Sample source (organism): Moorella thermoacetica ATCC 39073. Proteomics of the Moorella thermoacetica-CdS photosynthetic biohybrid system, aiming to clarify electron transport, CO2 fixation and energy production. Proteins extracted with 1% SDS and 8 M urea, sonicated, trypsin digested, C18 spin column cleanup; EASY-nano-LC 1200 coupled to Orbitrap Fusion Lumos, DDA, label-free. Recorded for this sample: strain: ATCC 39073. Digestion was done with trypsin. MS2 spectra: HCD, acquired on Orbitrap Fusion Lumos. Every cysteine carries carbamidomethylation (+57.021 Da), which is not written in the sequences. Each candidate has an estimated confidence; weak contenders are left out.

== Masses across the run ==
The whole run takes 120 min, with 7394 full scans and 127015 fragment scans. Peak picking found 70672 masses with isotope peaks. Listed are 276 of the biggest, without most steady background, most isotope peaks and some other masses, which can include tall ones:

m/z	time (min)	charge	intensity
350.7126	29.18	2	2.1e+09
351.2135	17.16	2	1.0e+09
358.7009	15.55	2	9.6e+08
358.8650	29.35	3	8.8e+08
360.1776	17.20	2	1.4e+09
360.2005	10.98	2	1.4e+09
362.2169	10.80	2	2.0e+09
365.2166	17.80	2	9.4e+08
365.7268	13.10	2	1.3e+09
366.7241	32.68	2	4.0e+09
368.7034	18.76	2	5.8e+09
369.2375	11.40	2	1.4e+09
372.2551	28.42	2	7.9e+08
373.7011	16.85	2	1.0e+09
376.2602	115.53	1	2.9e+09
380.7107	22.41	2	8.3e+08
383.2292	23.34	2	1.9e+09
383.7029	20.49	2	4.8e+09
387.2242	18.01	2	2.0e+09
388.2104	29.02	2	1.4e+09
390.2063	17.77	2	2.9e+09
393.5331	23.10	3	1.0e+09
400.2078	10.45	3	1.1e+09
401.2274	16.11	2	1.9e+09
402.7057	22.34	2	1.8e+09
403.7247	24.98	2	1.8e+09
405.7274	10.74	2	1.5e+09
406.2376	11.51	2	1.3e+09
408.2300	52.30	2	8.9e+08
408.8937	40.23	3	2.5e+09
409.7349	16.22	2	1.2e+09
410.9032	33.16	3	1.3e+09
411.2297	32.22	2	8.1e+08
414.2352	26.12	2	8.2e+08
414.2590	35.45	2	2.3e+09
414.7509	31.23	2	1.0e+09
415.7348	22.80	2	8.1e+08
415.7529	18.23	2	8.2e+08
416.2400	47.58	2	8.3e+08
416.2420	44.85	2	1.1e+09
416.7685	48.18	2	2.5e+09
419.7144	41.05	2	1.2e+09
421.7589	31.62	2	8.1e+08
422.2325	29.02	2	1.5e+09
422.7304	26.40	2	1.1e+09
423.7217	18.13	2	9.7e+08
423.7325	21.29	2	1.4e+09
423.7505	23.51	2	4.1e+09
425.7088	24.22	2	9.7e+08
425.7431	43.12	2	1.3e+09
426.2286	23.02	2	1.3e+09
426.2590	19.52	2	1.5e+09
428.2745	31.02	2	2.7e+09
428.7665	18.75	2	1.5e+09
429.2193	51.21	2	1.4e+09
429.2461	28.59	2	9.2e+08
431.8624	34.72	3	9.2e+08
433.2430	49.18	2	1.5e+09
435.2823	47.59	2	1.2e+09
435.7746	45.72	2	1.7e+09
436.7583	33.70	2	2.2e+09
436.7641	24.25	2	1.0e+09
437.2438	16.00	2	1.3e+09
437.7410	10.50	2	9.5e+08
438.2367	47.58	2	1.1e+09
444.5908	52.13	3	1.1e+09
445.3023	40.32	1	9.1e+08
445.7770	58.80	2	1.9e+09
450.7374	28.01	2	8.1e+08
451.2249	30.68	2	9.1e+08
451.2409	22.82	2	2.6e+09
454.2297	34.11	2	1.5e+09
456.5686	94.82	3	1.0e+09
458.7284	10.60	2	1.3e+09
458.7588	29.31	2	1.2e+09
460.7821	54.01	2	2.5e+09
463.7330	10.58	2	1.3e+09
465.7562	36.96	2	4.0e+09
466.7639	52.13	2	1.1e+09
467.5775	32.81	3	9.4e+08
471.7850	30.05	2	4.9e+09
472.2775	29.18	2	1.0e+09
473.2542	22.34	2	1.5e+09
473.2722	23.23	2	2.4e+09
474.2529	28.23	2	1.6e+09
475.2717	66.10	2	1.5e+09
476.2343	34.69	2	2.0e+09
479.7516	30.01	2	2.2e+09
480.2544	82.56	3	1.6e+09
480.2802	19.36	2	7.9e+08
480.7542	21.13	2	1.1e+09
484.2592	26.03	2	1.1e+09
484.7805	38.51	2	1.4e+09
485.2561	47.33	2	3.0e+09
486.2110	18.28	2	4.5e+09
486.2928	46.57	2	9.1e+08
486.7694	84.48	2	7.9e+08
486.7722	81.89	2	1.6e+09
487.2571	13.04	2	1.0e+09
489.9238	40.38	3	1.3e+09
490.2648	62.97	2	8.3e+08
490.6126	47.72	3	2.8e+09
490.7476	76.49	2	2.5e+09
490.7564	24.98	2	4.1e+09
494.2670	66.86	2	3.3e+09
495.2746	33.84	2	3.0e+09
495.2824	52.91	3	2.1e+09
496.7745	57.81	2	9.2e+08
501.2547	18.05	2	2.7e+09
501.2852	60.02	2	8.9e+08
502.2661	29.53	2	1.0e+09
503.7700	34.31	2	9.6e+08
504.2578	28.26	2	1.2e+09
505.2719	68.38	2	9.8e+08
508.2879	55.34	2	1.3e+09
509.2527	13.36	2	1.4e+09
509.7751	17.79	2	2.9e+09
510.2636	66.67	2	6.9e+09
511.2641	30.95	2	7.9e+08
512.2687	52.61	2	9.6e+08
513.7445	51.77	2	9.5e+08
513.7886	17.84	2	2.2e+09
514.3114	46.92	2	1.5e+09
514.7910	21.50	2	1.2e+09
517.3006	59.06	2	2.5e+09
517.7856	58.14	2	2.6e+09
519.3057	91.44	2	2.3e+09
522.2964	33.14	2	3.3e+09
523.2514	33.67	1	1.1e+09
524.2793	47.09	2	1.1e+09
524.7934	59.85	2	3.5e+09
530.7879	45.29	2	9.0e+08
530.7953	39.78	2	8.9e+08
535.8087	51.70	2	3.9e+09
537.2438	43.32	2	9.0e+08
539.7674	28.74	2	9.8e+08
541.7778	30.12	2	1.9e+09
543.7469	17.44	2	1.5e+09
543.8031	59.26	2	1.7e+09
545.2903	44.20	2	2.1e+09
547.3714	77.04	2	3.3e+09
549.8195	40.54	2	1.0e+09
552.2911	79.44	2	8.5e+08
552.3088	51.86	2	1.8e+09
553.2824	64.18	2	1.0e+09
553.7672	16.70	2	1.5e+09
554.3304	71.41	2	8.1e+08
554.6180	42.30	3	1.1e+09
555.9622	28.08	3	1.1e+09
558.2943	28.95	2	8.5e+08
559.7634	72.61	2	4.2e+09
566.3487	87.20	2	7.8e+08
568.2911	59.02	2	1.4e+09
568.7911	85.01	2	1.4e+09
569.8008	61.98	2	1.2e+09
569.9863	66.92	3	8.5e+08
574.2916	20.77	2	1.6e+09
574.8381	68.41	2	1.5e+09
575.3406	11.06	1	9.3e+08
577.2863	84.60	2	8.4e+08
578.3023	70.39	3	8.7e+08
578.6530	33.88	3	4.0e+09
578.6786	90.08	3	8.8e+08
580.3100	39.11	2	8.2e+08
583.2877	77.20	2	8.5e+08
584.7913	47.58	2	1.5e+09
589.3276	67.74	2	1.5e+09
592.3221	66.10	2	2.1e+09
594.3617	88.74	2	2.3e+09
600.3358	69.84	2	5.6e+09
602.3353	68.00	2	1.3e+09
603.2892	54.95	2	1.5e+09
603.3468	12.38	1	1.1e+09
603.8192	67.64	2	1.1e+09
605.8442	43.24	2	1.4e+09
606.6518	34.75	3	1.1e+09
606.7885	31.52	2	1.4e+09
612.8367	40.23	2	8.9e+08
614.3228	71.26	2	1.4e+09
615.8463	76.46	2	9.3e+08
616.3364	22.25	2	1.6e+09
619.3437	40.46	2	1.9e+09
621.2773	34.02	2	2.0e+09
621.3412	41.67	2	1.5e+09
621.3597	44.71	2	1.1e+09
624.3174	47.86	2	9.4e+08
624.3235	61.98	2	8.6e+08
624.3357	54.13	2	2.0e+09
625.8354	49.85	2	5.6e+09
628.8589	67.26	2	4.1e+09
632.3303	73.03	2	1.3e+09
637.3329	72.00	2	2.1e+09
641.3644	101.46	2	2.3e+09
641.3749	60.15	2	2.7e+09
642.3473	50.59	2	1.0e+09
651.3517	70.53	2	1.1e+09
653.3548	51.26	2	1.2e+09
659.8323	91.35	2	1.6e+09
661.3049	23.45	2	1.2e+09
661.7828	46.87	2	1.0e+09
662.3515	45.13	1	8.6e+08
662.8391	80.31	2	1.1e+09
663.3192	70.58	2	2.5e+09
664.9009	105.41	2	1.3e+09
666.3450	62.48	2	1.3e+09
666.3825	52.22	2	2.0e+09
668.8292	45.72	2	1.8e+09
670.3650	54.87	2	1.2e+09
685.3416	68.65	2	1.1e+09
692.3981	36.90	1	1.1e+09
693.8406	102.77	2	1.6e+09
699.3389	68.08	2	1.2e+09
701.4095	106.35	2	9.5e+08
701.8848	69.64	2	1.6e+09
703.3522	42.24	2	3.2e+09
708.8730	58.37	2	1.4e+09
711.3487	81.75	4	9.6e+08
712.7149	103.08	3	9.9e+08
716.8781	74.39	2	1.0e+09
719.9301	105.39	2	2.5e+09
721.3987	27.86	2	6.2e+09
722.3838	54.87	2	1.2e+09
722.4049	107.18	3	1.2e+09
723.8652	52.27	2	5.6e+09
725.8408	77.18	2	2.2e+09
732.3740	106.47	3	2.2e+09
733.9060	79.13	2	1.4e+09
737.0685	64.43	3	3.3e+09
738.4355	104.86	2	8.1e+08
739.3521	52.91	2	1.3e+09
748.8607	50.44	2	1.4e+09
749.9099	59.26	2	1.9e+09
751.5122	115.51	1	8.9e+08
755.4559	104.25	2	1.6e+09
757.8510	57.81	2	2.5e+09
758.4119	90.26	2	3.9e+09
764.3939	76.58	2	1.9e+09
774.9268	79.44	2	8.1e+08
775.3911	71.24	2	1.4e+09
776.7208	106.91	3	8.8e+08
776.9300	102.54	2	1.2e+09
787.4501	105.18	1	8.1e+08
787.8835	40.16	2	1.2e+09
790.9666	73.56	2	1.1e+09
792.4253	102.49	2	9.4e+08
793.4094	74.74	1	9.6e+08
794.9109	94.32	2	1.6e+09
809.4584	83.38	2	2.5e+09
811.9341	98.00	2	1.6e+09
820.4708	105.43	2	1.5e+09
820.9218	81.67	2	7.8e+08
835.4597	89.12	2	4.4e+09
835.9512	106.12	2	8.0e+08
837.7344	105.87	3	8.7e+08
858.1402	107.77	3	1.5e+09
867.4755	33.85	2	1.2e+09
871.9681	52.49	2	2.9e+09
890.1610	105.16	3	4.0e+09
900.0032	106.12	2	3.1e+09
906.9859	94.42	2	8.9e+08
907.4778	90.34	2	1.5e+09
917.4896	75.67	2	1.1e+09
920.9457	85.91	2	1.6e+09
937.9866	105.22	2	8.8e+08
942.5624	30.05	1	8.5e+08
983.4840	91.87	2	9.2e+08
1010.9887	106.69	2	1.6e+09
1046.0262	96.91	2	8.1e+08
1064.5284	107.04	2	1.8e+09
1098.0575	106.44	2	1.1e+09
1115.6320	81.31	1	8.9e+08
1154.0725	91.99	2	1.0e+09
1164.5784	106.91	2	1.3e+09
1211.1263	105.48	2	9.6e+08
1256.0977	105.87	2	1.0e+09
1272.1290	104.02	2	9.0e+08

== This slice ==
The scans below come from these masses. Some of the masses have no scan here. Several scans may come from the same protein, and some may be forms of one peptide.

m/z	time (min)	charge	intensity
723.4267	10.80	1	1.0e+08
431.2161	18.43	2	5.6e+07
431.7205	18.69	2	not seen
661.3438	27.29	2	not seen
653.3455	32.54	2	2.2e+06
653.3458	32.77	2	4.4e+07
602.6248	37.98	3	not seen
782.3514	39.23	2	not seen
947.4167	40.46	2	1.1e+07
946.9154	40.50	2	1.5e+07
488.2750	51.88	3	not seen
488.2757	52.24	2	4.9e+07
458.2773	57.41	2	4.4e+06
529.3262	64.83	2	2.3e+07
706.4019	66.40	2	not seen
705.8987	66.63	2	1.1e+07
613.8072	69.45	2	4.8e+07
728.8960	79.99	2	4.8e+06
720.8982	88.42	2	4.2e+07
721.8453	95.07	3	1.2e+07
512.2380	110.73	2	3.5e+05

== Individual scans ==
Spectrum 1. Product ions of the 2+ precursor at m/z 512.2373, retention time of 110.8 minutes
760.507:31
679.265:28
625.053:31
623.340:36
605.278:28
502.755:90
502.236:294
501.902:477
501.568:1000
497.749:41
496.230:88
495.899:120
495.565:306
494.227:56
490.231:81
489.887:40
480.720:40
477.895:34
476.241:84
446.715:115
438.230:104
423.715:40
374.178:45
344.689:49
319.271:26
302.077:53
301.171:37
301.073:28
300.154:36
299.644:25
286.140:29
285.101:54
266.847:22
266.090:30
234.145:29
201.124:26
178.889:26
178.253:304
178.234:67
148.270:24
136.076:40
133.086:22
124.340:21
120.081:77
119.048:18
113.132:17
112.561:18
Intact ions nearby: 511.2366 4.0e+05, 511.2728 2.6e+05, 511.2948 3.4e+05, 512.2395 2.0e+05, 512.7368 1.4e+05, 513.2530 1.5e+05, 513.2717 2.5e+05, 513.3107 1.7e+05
Interpretation: none found

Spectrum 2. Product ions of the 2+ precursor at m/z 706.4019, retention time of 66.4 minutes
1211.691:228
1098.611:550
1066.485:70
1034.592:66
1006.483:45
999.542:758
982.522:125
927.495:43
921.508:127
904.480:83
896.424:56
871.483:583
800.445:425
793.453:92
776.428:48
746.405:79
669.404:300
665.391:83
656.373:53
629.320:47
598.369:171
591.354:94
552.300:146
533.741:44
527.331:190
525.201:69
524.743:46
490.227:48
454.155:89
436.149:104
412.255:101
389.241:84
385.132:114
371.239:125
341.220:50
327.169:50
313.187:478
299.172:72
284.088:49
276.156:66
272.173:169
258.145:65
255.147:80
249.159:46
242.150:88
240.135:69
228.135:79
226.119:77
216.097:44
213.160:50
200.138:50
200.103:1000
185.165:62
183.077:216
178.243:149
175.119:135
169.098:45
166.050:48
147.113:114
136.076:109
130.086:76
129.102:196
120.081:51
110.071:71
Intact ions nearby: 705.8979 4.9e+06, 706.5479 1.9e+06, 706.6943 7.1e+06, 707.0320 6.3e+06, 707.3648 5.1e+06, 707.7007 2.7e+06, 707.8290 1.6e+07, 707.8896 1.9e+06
Interpretation: AQIVQAMAAGVVPR with an M+1 precursor
ID confidence: very strong, 99%
Could also be: nothing close
From: Cobyric acid synthase (cobQ, Q2RJH7)
Fragment assignments:
y1 175.119
b2-NH3 183.077
internal IV-CO 185.165
b2 200.103
internal VQ-CO 200.138
internal IV 213.160
internal VQ 228.135
internal QI 242.150
y2-NH3 255.147
y2 272.173
internal VQA 299.172
b3 313.187
internal QIV 341.220
y3 371.239
b4 412.255
y5 527.331
y6 598.369
y7 669.404
y8 800.445
y9 871.483
y10-NH3 982.522
y10 999.542
y11 1098.611
y12 1211.691

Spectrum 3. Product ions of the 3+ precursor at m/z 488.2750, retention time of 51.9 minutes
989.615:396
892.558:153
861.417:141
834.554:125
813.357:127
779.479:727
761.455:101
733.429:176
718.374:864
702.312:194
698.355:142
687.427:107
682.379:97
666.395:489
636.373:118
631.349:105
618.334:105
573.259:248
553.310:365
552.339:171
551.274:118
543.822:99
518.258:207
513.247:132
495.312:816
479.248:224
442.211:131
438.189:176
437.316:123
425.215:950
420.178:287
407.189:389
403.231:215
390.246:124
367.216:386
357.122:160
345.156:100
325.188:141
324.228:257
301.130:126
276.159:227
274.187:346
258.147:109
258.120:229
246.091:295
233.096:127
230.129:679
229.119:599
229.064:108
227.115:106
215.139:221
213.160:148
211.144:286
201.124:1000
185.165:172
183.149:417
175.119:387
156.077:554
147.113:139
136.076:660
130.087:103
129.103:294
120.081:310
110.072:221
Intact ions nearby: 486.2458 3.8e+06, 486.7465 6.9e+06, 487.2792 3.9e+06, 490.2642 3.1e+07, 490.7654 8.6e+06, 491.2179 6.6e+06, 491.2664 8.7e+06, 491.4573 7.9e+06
Interpretation: VEMNPILLKPTAH
ID confidence: very strong, 99%
Could also be: nothing close
From: Cobyric acid synthase (cobQ, Q2RJH7)
Fragment assignments:
H immonium 110.072
y1 156.077
a2 201.124
y2 227.115
b2 229.119
internal PIL 324.228
y6-NH3++ 325.188
y7++ 390.246
y4 425.215
internal PILL 437.316
y9++ 495.312
y10-NH3++ 543.822
y5 553.310
y6 666.395
y12++ 682.379
y7 779.479
y8 892.558
y9 989.615

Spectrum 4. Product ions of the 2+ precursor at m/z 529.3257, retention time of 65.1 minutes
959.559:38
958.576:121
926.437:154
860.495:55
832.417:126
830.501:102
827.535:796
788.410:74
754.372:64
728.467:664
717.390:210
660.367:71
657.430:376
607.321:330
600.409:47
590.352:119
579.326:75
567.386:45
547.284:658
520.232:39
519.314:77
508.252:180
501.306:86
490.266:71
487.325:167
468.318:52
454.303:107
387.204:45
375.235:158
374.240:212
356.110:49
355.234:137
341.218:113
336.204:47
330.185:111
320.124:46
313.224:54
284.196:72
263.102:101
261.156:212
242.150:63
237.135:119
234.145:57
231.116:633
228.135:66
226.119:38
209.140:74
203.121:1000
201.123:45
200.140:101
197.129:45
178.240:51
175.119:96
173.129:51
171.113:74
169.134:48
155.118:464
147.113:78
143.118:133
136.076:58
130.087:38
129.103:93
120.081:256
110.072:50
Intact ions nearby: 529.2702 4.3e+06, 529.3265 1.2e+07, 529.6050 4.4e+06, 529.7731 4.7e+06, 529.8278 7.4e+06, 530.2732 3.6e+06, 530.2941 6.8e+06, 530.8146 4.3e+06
Interpretation: VMVAGIIINK
ID confidence: weak, 50%
Could also be: VMVAGLIINK, weak, 50%
From: Cobyric acid synthase (cobQ, Q2RJH7)
Fragment assignments, assuming the first:
y1-H2O 129.103
y1-NH3 130.087
internal VA-CO 143.118
y1 147.113
internal VA 171.113
internal IN-CO 200.140
a2 203.121
internal IN 228.135
b2 231.116
internal AGI 242.150
y2 261.156
internal GII 284.196
b3 330.185
internal IIN 341.218
internal AGII 355.234
y3 374.240
internal IIIN 454.303
y4 487.325
y5 600.409
y6 657.430
y7 728.467
y8 827.535
y9 958.576

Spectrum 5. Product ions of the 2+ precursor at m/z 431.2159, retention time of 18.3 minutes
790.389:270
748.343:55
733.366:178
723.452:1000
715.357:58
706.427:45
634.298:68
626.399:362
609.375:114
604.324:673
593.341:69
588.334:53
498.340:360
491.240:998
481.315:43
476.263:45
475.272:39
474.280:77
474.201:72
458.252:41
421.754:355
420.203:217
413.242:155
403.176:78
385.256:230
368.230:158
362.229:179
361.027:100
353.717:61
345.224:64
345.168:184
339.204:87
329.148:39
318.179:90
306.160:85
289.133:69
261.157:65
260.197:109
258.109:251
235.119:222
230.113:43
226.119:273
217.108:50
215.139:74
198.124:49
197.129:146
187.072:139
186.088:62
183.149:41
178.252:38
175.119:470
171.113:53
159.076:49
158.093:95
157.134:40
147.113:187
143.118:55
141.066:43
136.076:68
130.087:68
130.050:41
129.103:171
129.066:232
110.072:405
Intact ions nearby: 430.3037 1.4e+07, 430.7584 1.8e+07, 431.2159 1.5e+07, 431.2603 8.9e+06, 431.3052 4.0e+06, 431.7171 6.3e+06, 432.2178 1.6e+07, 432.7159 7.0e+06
Interpretation: AGEIANMR
ID confidence: very strong, 99%
Could also be: nothing close
From: Cobyric acid synthase (cobQ, Q2RJH7)
Fragment assignments:
b2 129.066
y1-NH3 158.093
y1 175.119
a3 230.113
b3 258.109
y2-NH3 289.133
y2 306.160
y3-NH3 403.176
y3 420.203
y4 491.240
y5 604.324
y6-H2O 715.357
y6 733.366
y7 790.389
Likely also present: HPQLPIR [z=2] - b2 235.119, y3 385.256, b4 476.263, y4 498.340, y5 626.399, y6 723.452

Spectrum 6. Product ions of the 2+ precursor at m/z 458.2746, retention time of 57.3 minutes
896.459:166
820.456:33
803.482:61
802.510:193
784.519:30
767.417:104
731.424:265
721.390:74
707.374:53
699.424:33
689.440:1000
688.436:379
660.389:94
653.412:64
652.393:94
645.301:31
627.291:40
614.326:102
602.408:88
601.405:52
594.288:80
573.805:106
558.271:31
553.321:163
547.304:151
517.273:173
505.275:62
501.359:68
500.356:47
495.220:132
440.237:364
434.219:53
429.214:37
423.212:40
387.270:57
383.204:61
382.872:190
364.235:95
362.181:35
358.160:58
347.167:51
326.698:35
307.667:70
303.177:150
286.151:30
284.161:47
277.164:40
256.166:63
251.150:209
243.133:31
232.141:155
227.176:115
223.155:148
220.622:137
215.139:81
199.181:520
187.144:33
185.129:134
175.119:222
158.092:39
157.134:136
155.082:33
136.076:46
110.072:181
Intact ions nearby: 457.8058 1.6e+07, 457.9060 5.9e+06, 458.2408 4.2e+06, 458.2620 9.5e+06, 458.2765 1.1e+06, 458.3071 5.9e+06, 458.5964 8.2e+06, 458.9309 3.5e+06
Interpretation: LAALLQMR
ID confidence: weak, 50%
Could also be: AIALPFQR, very weak, 30%; anything else, very weak, 20%
Fragment assignments, assuming the first:
a2 157.134
y1-NH3 158.092
y1 175.119
b2 185.129
b3 256.166
y3 434.219
y4 547.304
y5 660.389
y6 731.424
Likely also present: LLHLEDVLHQR [z=3] - b2 227.176, y2 303.177, b3 364.235, y3 440.237, y4 553.321, y5 652.393, b6 721.390, y6 767.417, b7 820.456, y7 896.459

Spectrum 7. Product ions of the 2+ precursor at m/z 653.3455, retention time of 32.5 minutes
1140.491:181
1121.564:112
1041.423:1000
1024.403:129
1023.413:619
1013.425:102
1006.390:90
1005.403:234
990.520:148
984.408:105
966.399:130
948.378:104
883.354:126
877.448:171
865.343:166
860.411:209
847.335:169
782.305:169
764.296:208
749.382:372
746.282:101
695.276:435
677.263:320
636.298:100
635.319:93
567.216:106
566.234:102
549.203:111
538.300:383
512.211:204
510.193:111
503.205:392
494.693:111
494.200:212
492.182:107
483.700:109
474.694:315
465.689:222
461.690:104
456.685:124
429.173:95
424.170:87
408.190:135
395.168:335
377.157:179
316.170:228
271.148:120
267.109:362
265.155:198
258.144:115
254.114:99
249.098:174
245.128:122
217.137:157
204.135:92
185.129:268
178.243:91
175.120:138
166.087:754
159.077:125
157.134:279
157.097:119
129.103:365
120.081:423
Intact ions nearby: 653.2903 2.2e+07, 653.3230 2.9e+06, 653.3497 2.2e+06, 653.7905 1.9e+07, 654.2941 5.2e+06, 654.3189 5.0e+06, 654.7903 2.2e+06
Interpretation: AIMLQGTSSNVGK
ID confidence: strong, 90%
Could also be: nothing close
From: Cobyric acid synthase (cobQ, Q2RJH7)
Fragment assignments:
y1-H2O 129.103
a2 157.134
b2 185.129
y2 204.135
b3 316.170
y8 749.382
y9-NH3 860.411
y10 990.520
y11 1121.564
Likely also present: EHQDGQSTTGVF [z=2] - y1 166.087, y2 265.155, b2 267.109, b3 395.168, b4 510.193, b5 567.216, b6 695.276, b7 782.305, b8 883.354, b9 984.408, b10 1041.423, b11 1140.491

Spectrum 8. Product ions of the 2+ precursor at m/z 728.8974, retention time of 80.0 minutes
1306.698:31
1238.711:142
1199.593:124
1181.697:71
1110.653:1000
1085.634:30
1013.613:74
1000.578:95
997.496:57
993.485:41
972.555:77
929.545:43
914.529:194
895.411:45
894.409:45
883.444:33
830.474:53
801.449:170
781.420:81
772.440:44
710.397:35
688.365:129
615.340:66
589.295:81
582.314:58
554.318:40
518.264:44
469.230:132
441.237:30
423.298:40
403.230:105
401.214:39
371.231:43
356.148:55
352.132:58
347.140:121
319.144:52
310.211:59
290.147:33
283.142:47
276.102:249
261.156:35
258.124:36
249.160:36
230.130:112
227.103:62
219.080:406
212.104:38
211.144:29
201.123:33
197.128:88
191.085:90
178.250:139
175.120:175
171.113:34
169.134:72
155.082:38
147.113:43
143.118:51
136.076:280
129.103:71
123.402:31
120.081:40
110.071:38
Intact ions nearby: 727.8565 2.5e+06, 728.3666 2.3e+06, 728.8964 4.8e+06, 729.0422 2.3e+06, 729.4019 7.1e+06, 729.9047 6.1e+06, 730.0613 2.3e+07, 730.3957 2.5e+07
Interpretation: M[Oxidation]AGAPVLLVADIDR
ID confidence: very strong, 99%
Could also be: nothing close
From: Cobyric acid synthase (cobQ, Q2RJH7)
Fragment assignments:
internal VA-CO 143.118
b2-CH4SO 155.082
internal PV-CO 169.134
internal VA 171.113
y1 175.120
a2 191.085
internal PV 197.128
b3-CH4SO 212.104
b2 219.080
b3 276.102
b4-CH4SO 283.142
y2 290.147
internal PVL 310.211
a4 319.144
b4 347.140
y3 403.230
internal PVLL 423.298
y4 518.264
y5 589.295
y6 688.365
y7 801.449
y8 914.529
y9 1013.613
y10 1110.653
y11 1181.697
y12 1238.711
Likely also present: GMYILGENPVLTDPDVSHVK [z=3] - y1 147.113, b3 352.132, y7 781.420, y9 997.496, y12 1306.698

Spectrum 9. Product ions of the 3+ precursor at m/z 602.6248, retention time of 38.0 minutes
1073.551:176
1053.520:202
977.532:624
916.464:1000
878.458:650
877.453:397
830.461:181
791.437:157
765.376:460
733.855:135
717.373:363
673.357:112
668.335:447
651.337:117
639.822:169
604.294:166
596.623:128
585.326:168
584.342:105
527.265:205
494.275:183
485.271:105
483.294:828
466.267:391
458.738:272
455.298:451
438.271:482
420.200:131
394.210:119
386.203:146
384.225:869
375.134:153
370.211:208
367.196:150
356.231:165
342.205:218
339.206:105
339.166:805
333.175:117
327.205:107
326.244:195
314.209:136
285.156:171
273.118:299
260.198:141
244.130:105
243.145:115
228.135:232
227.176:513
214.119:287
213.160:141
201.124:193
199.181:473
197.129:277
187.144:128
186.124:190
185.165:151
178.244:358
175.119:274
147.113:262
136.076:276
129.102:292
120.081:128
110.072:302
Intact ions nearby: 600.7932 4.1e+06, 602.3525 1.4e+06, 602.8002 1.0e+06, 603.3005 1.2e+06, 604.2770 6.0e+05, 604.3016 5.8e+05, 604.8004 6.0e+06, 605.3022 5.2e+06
Interpretation: no reliable match
Several fragments fit a peptide of similar m/z: MDQILEQEAK [z=2] - y1 147.113, b3 375.134, y5 604.294, y6 717.373, y7 830.461, y9 1073.551

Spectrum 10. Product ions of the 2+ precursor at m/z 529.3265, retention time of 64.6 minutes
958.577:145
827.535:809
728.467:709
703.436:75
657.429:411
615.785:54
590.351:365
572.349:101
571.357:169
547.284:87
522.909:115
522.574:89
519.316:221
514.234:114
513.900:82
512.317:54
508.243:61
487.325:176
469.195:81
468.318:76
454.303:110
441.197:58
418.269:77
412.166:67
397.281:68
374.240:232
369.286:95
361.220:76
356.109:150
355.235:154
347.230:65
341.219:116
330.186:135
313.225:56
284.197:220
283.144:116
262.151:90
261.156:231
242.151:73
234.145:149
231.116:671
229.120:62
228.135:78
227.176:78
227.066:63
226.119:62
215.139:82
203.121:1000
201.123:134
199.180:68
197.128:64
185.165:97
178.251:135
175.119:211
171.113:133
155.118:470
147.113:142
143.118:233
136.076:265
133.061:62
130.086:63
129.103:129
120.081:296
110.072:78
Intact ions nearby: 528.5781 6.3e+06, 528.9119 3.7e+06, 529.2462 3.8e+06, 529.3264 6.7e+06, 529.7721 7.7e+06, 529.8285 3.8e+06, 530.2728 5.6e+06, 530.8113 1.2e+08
Interpretation: VMVAGIIINK
ID confidence: weak, 50%
Could also be: VMVAGLIINK, weak, 50%
From: Cobyric acid synthase (cobQ, Q2RJH7)
Fragment assignments, assuming the first:
y1-H2O 129.103
y1-NH3 130.086
internal VA-CO 143.118
y1 147.113
internal VA 171.113
internal II-CO 199.180
a2 203.121
internal II 227.176
internal IN 228.135
b2 231.116
internal AGI 242.151
y2 261.156
internal GII 284.197
b3 330.186
internal IIN 341.219
internal AGII 355.235
y3 374.240
internal GIII 397.281
internal IIIN 454.303
y4 487.325
y6 657.429
y7 728.467
y8 827.535
y9 958.577

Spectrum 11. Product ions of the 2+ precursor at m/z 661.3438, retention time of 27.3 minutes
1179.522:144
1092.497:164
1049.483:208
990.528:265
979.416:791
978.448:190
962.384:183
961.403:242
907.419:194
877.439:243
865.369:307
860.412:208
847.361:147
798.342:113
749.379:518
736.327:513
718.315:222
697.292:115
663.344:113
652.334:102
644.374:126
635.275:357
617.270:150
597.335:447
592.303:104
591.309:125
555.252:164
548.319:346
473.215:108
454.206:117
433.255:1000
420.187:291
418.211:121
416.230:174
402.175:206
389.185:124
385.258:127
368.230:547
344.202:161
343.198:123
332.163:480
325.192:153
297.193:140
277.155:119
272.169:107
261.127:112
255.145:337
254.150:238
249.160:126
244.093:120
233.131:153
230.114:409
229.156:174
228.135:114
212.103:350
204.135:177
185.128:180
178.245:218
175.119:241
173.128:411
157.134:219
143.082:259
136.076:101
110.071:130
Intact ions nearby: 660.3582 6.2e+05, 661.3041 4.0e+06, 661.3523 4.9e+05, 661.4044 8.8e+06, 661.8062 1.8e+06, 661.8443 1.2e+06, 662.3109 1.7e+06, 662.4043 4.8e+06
Compared with scan 7, this peptide measures about 16.00 Da heavier. Shared peaks include that scan's b2, y2, y8 and y10. Moved by the same mass: that scan's b3 to 332.163.
Interpretation: AIM[Oxidation]LQGTSSNVGK
ID confidence: very strong, 99%
Could also be: nothing close
From: Cobyric acid synthase (cobQ, Q2RJH7)
Fragment assignments:
a2 157.134
b2 185.128
y2 204.135
b3 332.163
y6 591.309
precursor-H2O++ 652.334
y8 749.379
y9-NH3 860.412
y9 877.439
y10 990.528
Likely also present: AASLNETGSAHTY [z=2] - b2 143.082, b3 230.114, b4 343.198, y3 420.187, y6 635.275, y7 736.327, y8 865.369, y9 979.416, y10 1092.497, y11 1179.522

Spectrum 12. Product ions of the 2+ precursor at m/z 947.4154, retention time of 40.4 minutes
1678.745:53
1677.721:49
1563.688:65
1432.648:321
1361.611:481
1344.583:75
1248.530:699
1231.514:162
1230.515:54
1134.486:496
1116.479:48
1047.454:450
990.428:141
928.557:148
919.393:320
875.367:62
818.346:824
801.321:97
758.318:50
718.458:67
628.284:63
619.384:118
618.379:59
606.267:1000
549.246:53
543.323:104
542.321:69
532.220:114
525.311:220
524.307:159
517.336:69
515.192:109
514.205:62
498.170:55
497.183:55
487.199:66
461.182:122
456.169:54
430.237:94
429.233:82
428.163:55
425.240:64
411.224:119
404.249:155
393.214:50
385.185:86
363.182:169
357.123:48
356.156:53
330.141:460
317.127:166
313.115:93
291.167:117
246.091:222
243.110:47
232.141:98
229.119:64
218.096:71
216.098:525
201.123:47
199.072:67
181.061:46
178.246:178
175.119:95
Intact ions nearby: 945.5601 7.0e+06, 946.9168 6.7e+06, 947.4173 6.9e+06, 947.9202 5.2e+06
Interpretation: SQNMALNSGATPDGGEMGR with an M+1 precursor
ID confidence: very strong, 99%
Could also be: nothing close
From: Cobyric acid synthase (cobQ, Q2RJH7)
Fragment assignments:
y1 175.119
b2-NH3 199.072
b2 216.098
internal NM-CO 218.096
y2 232.141
internal QN 243.110
internal NM 246.091
b3-NH3 313.115
internal NMA 317.127
b3 330.141
y3 363.182
internal PDGGE 456.169
b4 461.182
b5-H2O 514.205
b5-NH3 515.192
b5 532.220
y5 549.246
y6 606.267
y8-NH3 801.321
y8 818.346
y9 919.393
y10 990.428
y11 1047.454
y12-H2O 1116.479
y12 1134.486
y13-H2O 1230.515
y13-H2O isotope 1231.514
y13 1248.530
b14 1344.583
y14 1361.611
y15 1432.648
y16 1563.688
y17 1677.721

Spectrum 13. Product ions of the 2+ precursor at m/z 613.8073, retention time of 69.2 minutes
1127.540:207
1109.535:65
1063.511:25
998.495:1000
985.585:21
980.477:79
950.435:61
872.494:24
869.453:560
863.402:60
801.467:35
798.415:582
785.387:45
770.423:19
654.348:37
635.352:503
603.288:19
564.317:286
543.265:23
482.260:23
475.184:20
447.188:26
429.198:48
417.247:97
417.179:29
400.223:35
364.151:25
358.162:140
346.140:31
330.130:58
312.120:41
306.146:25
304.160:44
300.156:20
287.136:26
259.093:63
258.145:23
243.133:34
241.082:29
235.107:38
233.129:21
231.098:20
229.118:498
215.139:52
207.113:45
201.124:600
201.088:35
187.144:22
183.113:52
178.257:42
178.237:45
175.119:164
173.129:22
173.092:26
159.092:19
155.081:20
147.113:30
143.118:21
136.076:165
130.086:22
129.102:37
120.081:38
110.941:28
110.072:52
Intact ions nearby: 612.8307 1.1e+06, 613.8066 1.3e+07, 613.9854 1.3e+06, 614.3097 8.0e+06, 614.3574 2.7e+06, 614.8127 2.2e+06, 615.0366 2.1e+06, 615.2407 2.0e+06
Interpretation: VEEAYAFLER
ID confidence: very strong, 99%
Could also be: nothing close
From: Cobyric acid synthase (cobQ, Q2RJH7)
Fragment assignments:
F immonium 120.081
Y immonium 136.076
internal EA-CO 173.092
y1 175.119
internal EA 201.088
a2 201.124
internal AY-CO 207.113
internal LE-CO 215.139
b2 229.118
internal EE-CO 231.098
internal AY 235.107
internal EE-H2O 241.082
internal LE 243.133
internal EE 259.093
y2-NH3 287.136
y2 304.160
internal AYA 306.146
internal EEA-H2O 312.120
internal EEA 330.130
internal EAY-H2O 346.140
b3 358.162
internal EAY 364.151
y3-NH3 400.223
y3 417.247
b4 429.198
y4 564.317
y5 635.352
y6 798.415
y7 869.453
y8-H2O 980.477
y8 998.495
y9-H2O 1109.535
y9 1127.540
Likely also present: VENGELILHDMHISPYEQGNR [z=4] - y5 603.288, y7 863.402, y8 950.435, y9 1063.511

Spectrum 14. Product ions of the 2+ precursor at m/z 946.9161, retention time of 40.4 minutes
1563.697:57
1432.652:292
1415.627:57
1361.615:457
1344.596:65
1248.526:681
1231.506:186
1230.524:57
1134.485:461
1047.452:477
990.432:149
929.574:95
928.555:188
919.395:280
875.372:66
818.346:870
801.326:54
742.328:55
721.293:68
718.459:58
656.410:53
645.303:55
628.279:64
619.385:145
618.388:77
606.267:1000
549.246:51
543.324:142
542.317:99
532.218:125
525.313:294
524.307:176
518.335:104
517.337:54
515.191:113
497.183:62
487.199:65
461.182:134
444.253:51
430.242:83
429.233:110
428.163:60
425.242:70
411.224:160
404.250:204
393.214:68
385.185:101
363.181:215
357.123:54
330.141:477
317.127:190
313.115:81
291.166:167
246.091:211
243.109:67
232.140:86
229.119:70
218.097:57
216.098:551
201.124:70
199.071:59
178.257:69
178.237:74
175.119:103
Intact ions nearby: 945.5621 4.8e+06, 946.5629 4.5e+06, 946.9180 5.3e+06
Interpretation: SQNMALNSGATPDGGEMGR
ID confidence: very strong, 99%
Could also be: nothing close
From: Cobyric acid synthase (cobQ, Q2RJH7)
Fragment assignments:
y1 175.119
b2-NH3 199.071
b2 216.098
internal NM-CO 218.097
y2 232.140
internal QN 243.109
internal NM 246.091
b3-NH3 313.115
internal NMA 317.127
b3 330.141
y3 363.181
b4 461.182
b5-NH3 515.191
b5 532.218
y5 549.246
y6 606.267
b6-NH3 628.279
b6 645.303
y7 721.293
y8-NH3 801.326
y8 818.346
y9 919.395
y10 990.432
y11 1047.452
y12 1134.485
y13-H2O 1230.524
y13-NH3 1231.506
y13 1248.526
b14 1344.596
y14 1361.615
y15-NH3 1415.627
y15 1432.652
y16 1563.697

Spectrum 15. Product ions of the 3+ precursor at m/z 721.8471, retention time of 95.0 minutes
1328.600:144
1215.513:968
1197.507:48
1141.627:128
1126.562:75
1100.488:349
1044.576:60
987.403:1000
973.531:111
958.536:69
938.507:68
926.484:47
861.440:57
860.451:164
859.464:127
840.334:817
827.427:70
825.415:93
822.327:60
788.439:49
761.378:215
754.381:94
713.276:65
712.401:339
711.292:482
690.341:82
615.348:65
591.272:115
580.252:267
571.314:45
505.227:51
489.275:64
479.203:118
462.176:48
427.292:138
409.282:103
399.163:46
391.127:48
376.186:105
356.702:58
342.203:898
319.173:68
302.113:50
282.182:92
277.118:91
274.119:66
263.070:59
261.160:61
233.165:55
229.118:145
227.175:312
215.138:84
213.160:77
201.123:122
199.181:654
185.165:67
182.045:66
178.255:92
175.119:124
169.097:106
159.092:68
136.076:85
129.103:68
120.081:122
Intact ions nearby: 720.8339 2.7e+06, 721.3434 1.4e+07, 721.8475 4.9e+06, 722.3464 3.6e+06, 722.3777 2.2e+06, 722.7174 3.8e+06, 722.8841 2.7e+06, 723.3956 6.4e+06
Interpretation: unidentified
Several fragments fit a peptide of similar m/z: ILDLFEMTCGSR [z=2] - y1 175.119, b2 227.175, y3 319.173, b3 342.203, y4 479.203, y5 580.252, y6 711.292, y7 840.334, y8 987.403, y9 1100.488, y10 1215.513, y11 1328.600

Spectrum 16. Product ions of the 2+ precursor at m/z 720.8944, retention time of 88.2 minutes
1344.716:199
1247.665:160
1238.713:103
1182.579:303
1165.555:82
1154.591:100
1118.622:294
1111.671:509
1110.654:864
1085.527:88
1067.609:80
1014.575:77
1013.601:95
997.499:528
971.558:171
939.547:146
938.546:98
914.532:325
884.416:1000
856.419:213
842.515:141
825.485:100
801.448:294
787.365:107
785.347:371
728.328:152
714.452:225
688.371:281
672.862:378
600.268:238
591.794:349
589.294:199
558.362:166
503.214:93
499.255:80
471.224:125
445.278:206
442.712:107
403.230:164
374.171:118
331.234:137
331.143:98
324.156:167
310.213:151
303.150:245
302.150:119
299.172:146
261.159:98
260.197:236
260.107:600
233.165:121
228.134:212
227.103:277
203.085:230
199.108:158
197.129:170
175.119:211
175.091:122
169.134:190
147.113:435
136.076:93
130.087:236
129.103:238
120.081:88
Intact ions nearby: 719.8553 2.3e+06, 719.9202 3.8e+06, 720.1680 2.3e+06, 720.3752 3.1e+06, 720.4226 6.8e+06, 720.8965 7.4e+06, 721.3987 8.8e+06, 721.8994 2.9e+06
Relative to scan 8, this peptide measures about 16.01 Da lighter. Recurring here: that scan's y1, y3, y5, y7, y8, y9, y10 and y12.
Interpretation: MAGAPVLLVADIDR
ID confidence: strong, 90%
Could also be: nothing close
From: Cobyric acid synthase (cobQ, Q2RJH7)
Fragment assignments:
a2 175.091
y1 175.119
b2 203.085
b3 260.107
a4 303.150
internal PVL 310.213
b4 331.143
y3 403.230
y5 589.294
y7 801.448
y8 914.532
y9 1013.601
y10 1110.654
y12 1238.713

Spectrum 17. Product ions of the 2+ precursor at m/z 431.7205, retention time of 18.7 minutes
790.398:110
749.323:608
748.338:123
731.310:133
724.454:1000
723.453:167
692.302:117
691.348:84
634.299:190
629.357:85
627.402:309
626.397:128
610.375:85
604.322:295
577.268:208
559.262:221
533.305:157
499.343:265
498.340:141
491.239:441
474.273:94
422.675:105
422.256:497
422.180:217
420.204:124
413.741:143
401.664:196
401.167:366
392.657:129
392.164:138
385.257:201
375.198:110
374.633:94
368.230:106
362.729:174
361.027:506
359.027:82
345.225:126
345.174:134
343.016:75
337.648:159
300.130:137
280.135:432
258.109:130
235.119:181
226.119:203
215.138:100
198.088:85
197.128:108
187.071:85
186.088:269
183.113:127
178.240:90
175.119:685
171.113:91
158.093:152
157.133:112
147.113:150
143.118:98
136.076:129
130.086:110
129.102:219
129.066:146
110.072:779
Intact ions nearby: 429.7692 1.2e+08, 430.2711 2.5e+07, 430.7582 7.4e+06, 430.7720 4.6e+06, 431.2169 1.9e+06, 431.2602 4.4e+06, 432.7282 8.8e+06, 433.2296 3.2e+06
Interpretation: AGEIANMR with an M+1 precursor
ID confidence: very strong, 99%
Could also be: nothing close
From: Cobyric acid synthase (cobQ, Q2RJH7)
Fragment assignments:
b2 129.066
y1-NH3 158.093
y1 175.119
b3 258.109
y3 420.204
y4 491.239
y5 604.322
y7 790.398

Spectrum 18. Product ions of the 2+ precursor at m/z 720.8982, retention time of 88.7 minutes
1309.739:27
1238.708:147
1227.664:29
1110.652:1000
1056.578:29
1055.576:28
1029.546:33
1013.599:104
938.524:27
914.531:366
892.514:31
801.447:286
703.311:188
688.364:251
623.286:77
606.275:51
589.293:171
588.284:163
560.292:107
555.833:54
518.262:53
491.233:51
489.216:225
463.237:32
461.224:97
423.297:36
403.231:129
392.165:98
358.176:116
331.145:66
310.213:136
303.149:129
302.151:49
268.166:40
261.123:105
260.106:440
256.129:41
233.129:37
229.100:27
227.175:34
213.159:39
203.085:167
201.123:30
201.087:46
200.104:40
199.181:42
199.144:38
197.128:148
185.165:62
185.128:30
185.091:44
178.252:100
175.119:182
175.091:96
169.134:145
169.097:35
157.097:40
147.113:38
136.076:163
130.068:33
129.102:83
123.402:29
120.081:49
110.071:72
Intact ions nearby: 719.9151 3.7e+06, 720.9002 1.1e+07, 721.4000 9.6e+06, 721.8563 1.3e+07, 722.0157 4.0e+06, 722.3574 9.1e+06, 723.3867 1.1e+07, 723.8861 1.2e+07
Same precursor as scan 16 and at about the same time. Recurring here: scan 16's y1, y3, y5, y7, y8, y9, y10 and y12.
Interpretation: MAGAPVLLVADIDR
ID confidence: very strong, 99%
Could also be: nothing close
From: Cobyric acid synthase (cobQ, Q2RJH7)
Fragment assignments:
internal AP 169.097
internal PV-CO 169.134
a2 175.091
y1 175.119
internal VL-CO 185.165
internal PV 197.128
internal LL-CO 199.181
internal AGA 200.104
b2 203.085
internal VL 213.159
internal LL 227.175
b3 260.106
internal APV 268.166
a4 303.149
internal PVL 310.213
b4 331.145
y3 403.231
internal PVLL 423.297
y4 518.262
y10++ 555.833
y5 589.293
y6 688.364
y7 801.447
y8 914.531
y9 1013.599
y10 1110.652
y12 1238.708
y13 1309.739

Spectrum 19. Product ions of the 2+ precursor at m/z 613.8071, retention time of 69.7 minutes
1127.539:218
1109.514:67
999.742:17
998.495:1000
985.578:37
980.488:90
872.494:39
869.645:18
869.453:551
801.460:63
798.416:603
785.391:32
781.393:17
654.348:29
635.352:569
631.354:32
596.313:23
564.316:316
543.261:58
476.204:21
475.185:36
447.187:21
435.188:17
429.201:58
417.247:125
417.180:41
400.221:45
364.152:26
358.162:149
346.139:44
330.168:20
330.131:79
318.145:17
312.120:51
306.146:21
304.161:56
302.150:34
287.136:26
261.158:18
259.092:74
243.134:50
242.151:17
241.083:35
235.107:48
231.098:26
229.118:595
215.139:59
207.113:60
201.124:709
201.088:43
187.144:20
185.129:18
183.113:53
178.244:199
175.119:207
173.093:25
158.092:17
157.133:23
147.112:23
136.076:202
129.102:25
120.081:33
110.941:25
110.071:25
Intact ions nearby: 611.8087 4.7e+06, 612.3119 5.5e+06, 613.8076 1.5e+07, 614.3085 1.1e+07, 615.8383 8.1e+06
Same precursor as scan 13 and at about the same time. Shared peaks include that scan's y2, y3, y4, y5, y6, y7, y8 and y9.
Interpretation: VEEAYAFLER
ID confidence: very strong, 99%
Could also be: nothing close
From: Cobyric acid synthase (cobQ, Q2RJH7)
Fragment assignments:
F immonium 120.081
Y immonium 136.076
y1-NH3 158.092
internal EA-CO 173.093
y1 175.119
internal EA 201.088
a2 201.124
internal AY-CO 207.113
b2 229.118
internal EE-CO 231.098
internal AY 235.107
internal EE-H2O 241.083
internal EE 259.092
internal FL 261.158
y2-NH3 287.136
y2 304.161
internal AYA 306.146
internal EEA-H2O 312.120
internal EEA 330.131
a3 330.168
internal EAY-H2O 346.139
b3 358.162
internal EAY 364.152
y3-NH3 400.221
y3 417.247
b4 429.201
internal EAYA 435.188
y4 564.316
y5 635.352
y6-NH3 781.393
y6 798.416
y7 869.453
y8-H2O 980.488
y8 998.495
y9 1127.539
Likely also present: EILAGIQAGLSR [z=2] - b2 243.134, y6 631.354, y8 801.460, y9 872.494, y10 985.578

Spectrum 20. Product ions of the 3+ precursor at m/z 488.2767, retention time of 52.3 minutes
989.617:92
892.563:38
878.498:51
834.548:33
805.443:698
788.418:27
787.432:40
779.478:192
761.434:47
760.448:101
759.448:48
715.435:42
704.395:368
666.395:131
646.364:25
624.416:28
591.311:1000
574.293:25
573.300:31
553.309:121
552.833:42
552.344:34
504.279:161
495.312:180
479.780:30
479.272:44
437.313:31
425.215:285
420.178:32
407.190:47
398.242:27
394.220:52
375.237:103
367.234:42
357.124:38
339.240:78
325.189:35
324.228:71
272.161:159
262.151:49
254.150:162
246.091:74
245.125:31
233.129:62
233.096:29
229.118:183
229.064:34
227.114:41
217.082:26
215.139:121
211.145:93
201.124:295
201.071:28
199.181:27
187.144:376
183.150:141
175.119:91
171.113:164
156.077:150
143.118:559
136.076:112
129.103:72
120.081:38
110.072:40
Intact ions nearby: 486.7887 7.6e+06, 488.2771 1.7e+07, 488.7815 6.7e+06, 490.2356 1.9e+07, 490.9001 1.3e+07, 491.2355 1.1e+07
Same precursor as scan 3 and at about the same time. Recurring here: scan 3's y2, y4, y5, y6, y7, y8, y9 and y9++.
Interpretation: VEMNPILLKPTAH
ID confidence: very strong, 99%
Could also be: nothing close
From: Cobyric acid synthase (cobQ, Q2RJH7)
Fragment assignments:
H immonium 110.072
y1 156.077
a2 201.124
y2 227.114
b2 229.118
internal PIL 324.228
y6-NH3++ 325.189
internal LKP 339.240
internal KPTA 398.242
y4 425.215
internal PILL 437.313
y9++ 495.312
y5 553.309
y6 666.395
y7 779.478
y8 892.563
y9 989.617

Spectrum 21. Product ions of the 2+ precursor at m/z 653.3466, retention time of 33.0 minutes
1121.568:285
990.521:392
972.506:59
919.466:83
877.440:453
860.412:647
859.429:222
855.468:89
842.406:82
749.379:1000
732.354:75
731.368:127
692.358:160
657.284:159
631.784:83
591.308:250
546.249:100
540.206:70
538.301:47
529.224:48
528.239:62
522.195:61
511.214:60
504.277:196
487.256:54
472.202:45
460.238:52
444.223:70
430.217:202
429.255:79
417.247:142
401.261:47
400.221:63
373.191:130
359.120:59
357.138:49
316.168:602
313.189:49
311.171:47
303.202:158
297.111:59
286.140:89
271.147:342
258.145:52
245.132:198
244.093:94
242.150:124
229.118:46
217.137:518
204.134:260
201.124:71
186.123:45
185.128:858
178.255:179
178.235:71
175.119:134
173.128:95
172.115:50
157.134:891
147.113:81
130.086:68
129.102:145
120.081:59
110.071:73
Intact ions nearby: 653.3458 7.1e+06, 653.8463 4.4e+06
The same precursor as scan 7 and at about the same time. The peaks in common include scan 7's b2, b3, y2, y8, y10 and y11.
Interpretation: AIMLQGTSSNVGK
ID confidence: very strong, 99%
Could also be: nothing close
From: Cobyric acid synthase (cobQ, Q2RJH7)
Fragment assignments:
y1-H2O 129.102
y1-NH3 130.086
y1 147.113
a2 157.134
b2 185.128
y2-H2O 186.123
y2 204.134
internal IM-CO 217.137
internal LQ 242.150
internal IM 245.132
y3 303.202
b3 316.168
internal MLQ 373.191
y4-NH3 400.221
a4 401.261
y4 417.247
b4 429.255
y9-H2O++ 430.217
y5-NH3 487.256
y5 504.277
y6 591.308
y7 692.358
y8-H2O 731.368
y8-NH3 732.354
y8 749.379
y9-H2O 859.429
y9-NH3 860.412
y9 877.440
y10-H2O 972.506
y10 990.521
y11 1121.568

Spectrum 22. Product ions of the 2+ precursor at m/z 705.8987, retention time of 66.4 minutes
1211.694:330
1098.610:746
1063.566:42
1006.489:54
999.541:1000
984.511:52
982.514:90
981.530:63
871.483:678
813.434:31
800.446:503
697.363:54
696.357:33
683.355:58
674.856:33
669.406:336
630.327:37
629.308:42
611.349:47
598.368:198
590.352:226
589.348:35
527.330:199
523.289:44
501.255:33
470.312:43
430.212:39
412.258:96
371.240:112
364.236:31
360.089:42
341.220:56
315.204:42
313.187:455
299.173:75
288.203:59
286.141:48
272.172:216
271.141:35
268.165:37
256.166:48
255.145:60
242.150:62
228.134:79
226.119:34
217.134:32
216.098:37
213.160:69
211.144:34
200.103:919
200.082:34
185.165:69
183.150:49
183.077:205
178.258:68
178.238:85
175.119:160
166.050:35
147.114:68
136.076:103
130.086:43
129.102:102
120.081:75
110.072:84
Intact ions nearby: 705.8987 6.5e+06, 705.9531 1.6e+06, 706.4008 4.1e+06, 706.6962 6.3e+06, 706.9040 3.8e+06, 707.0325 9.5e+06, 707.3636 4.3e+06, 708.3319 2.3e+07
Interpretation: AQIVQAMAAGVVPR
ID confidence: very strong, 99%
Could also be: nothing close
From: Cobyric acid synthase (cobQ, Q2RJH7)
Fragment assignments:
y1 175.119
b2-NH3 183.077
internal IV-CO 185.165
b2 200.103
internal IV 213.160
internal VQ 228.134
internal QI 242.150
y2-NH3 255.145
internal GVV 256.166
y2 272.172
internal VQA 299.173
b3 313.187
internal QIV 341.220
y3 371.240
b4 412.258
internal VQAM 430.212
y4 470.312
b5-NH3 523.289
y5 527.330
y6 598.368
b6 611.349
y7 669.406
y8 800.446
b8 813.434
y9 871.483
y10-NH3 982.514
y10 999.541
y11 1098.610
y12 1211.694

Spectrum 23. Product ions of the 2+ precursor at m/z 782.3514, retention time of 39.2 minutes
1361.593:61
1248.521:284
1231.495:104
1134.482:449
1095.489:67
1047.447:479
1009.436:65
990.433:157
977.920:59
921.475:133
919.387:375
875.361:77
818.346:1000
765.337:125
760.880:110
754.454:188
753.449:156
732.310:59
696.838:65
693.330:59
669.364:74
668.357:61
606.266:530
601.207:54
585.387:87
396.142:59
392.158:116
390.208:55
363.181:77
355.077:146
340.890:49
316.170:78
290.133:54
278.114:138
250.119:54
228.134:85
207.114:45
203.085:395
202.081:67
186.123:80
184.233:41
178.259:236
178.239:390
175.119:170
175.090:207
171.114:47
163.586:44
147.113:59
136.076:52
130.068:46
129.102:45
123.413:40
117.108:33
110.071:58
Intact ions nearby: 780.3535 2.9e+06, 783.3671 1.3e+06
Compared with scan 14, this peptide measures about 329.13 Da lighter. Recurring here: scan 14's y6, y8, y9, y10, y11, y12, y13 and y14. Shifted by that mass: scan 14's b5 to 203.085 (b2 here), b6 to 316.170 (b3 here).
Interpretation: MALNSGATPDGGEMGR
ID confidence: very strong, 99%
Could also be: nothing close
From: Cobyric acid synthase (cobQ, Q2RJH7)
Fragment assignments:
a2 175.090
y1 175.119
internal NS 202.081
b2 203.085
internal LN 228.134
b3 316.170
y3 363.181
y6 606.266
y8 818.346
y9 919.387
y10 990.433
y11 1047.447
y12 1134.482
y13-NH3 1231.495
y13 1248.521
y14 1361.593

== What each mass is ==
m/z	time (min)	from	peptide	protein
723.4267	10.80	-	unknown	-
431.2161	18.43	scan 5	AGEIANMR	cobQ
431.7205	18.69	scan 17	AGEIANMR with an M+1 precursor	cobQ
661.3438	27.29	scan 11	AIM[Oxidation]LQGTSSNVGK	cobQ
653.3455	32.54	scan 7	AIMLQGTSSNVGK	cobQ
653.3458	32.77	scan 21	AIMLQGTSSNVGK	cobQ
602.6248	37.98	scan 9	unknown	-
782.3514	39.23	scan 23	MALNSGATPDGGEMGR	cobQ
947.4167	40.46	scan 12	SQNMALNSGATPDGGEMGR with an M+1 precursor	cobQ
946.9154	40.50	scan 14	SQNMALNSGATPDGGEMGR	cobQ
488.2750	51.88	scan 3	VEMNPILLKPTAH	cobQ
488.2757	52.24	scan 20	VEMNPILLKPTAH	cobQ
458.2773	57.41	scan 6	LAALLQMR (only a guess)	-
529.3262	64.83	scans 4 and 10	VMVAGIIINK (I or L uncertain)	cobQ
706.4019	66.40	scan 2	AQIVQAMAAGVVPR with an M+1 precursor	cobQ
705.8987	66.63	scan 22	AQIVQAMAAGVVPR	cobQ
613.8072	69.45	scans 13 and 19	VEEAYAFLER	cobQ
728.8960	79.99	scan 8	M[Oxidation]AGAPVLLVADIDR	cobQ
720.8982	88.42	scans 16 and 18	MAGAPVLLVADIDR	cobQ
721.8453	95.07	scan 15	unknown	-
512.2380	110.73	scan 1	unknown	-

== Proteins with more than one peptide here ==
- Scans 2, 3, 4, 5, 7, 8, 10, 11, 12, 13, 14, 16, 17, 18, 19, 20, 21, 22 and 23: 9 peptides of Cobyric acid synthase (cobQ, Q2RJH7). These scans cover residues 4-16, 39-84, 116-125, 145-152, 156-169 and 189-198 of its 517 residues.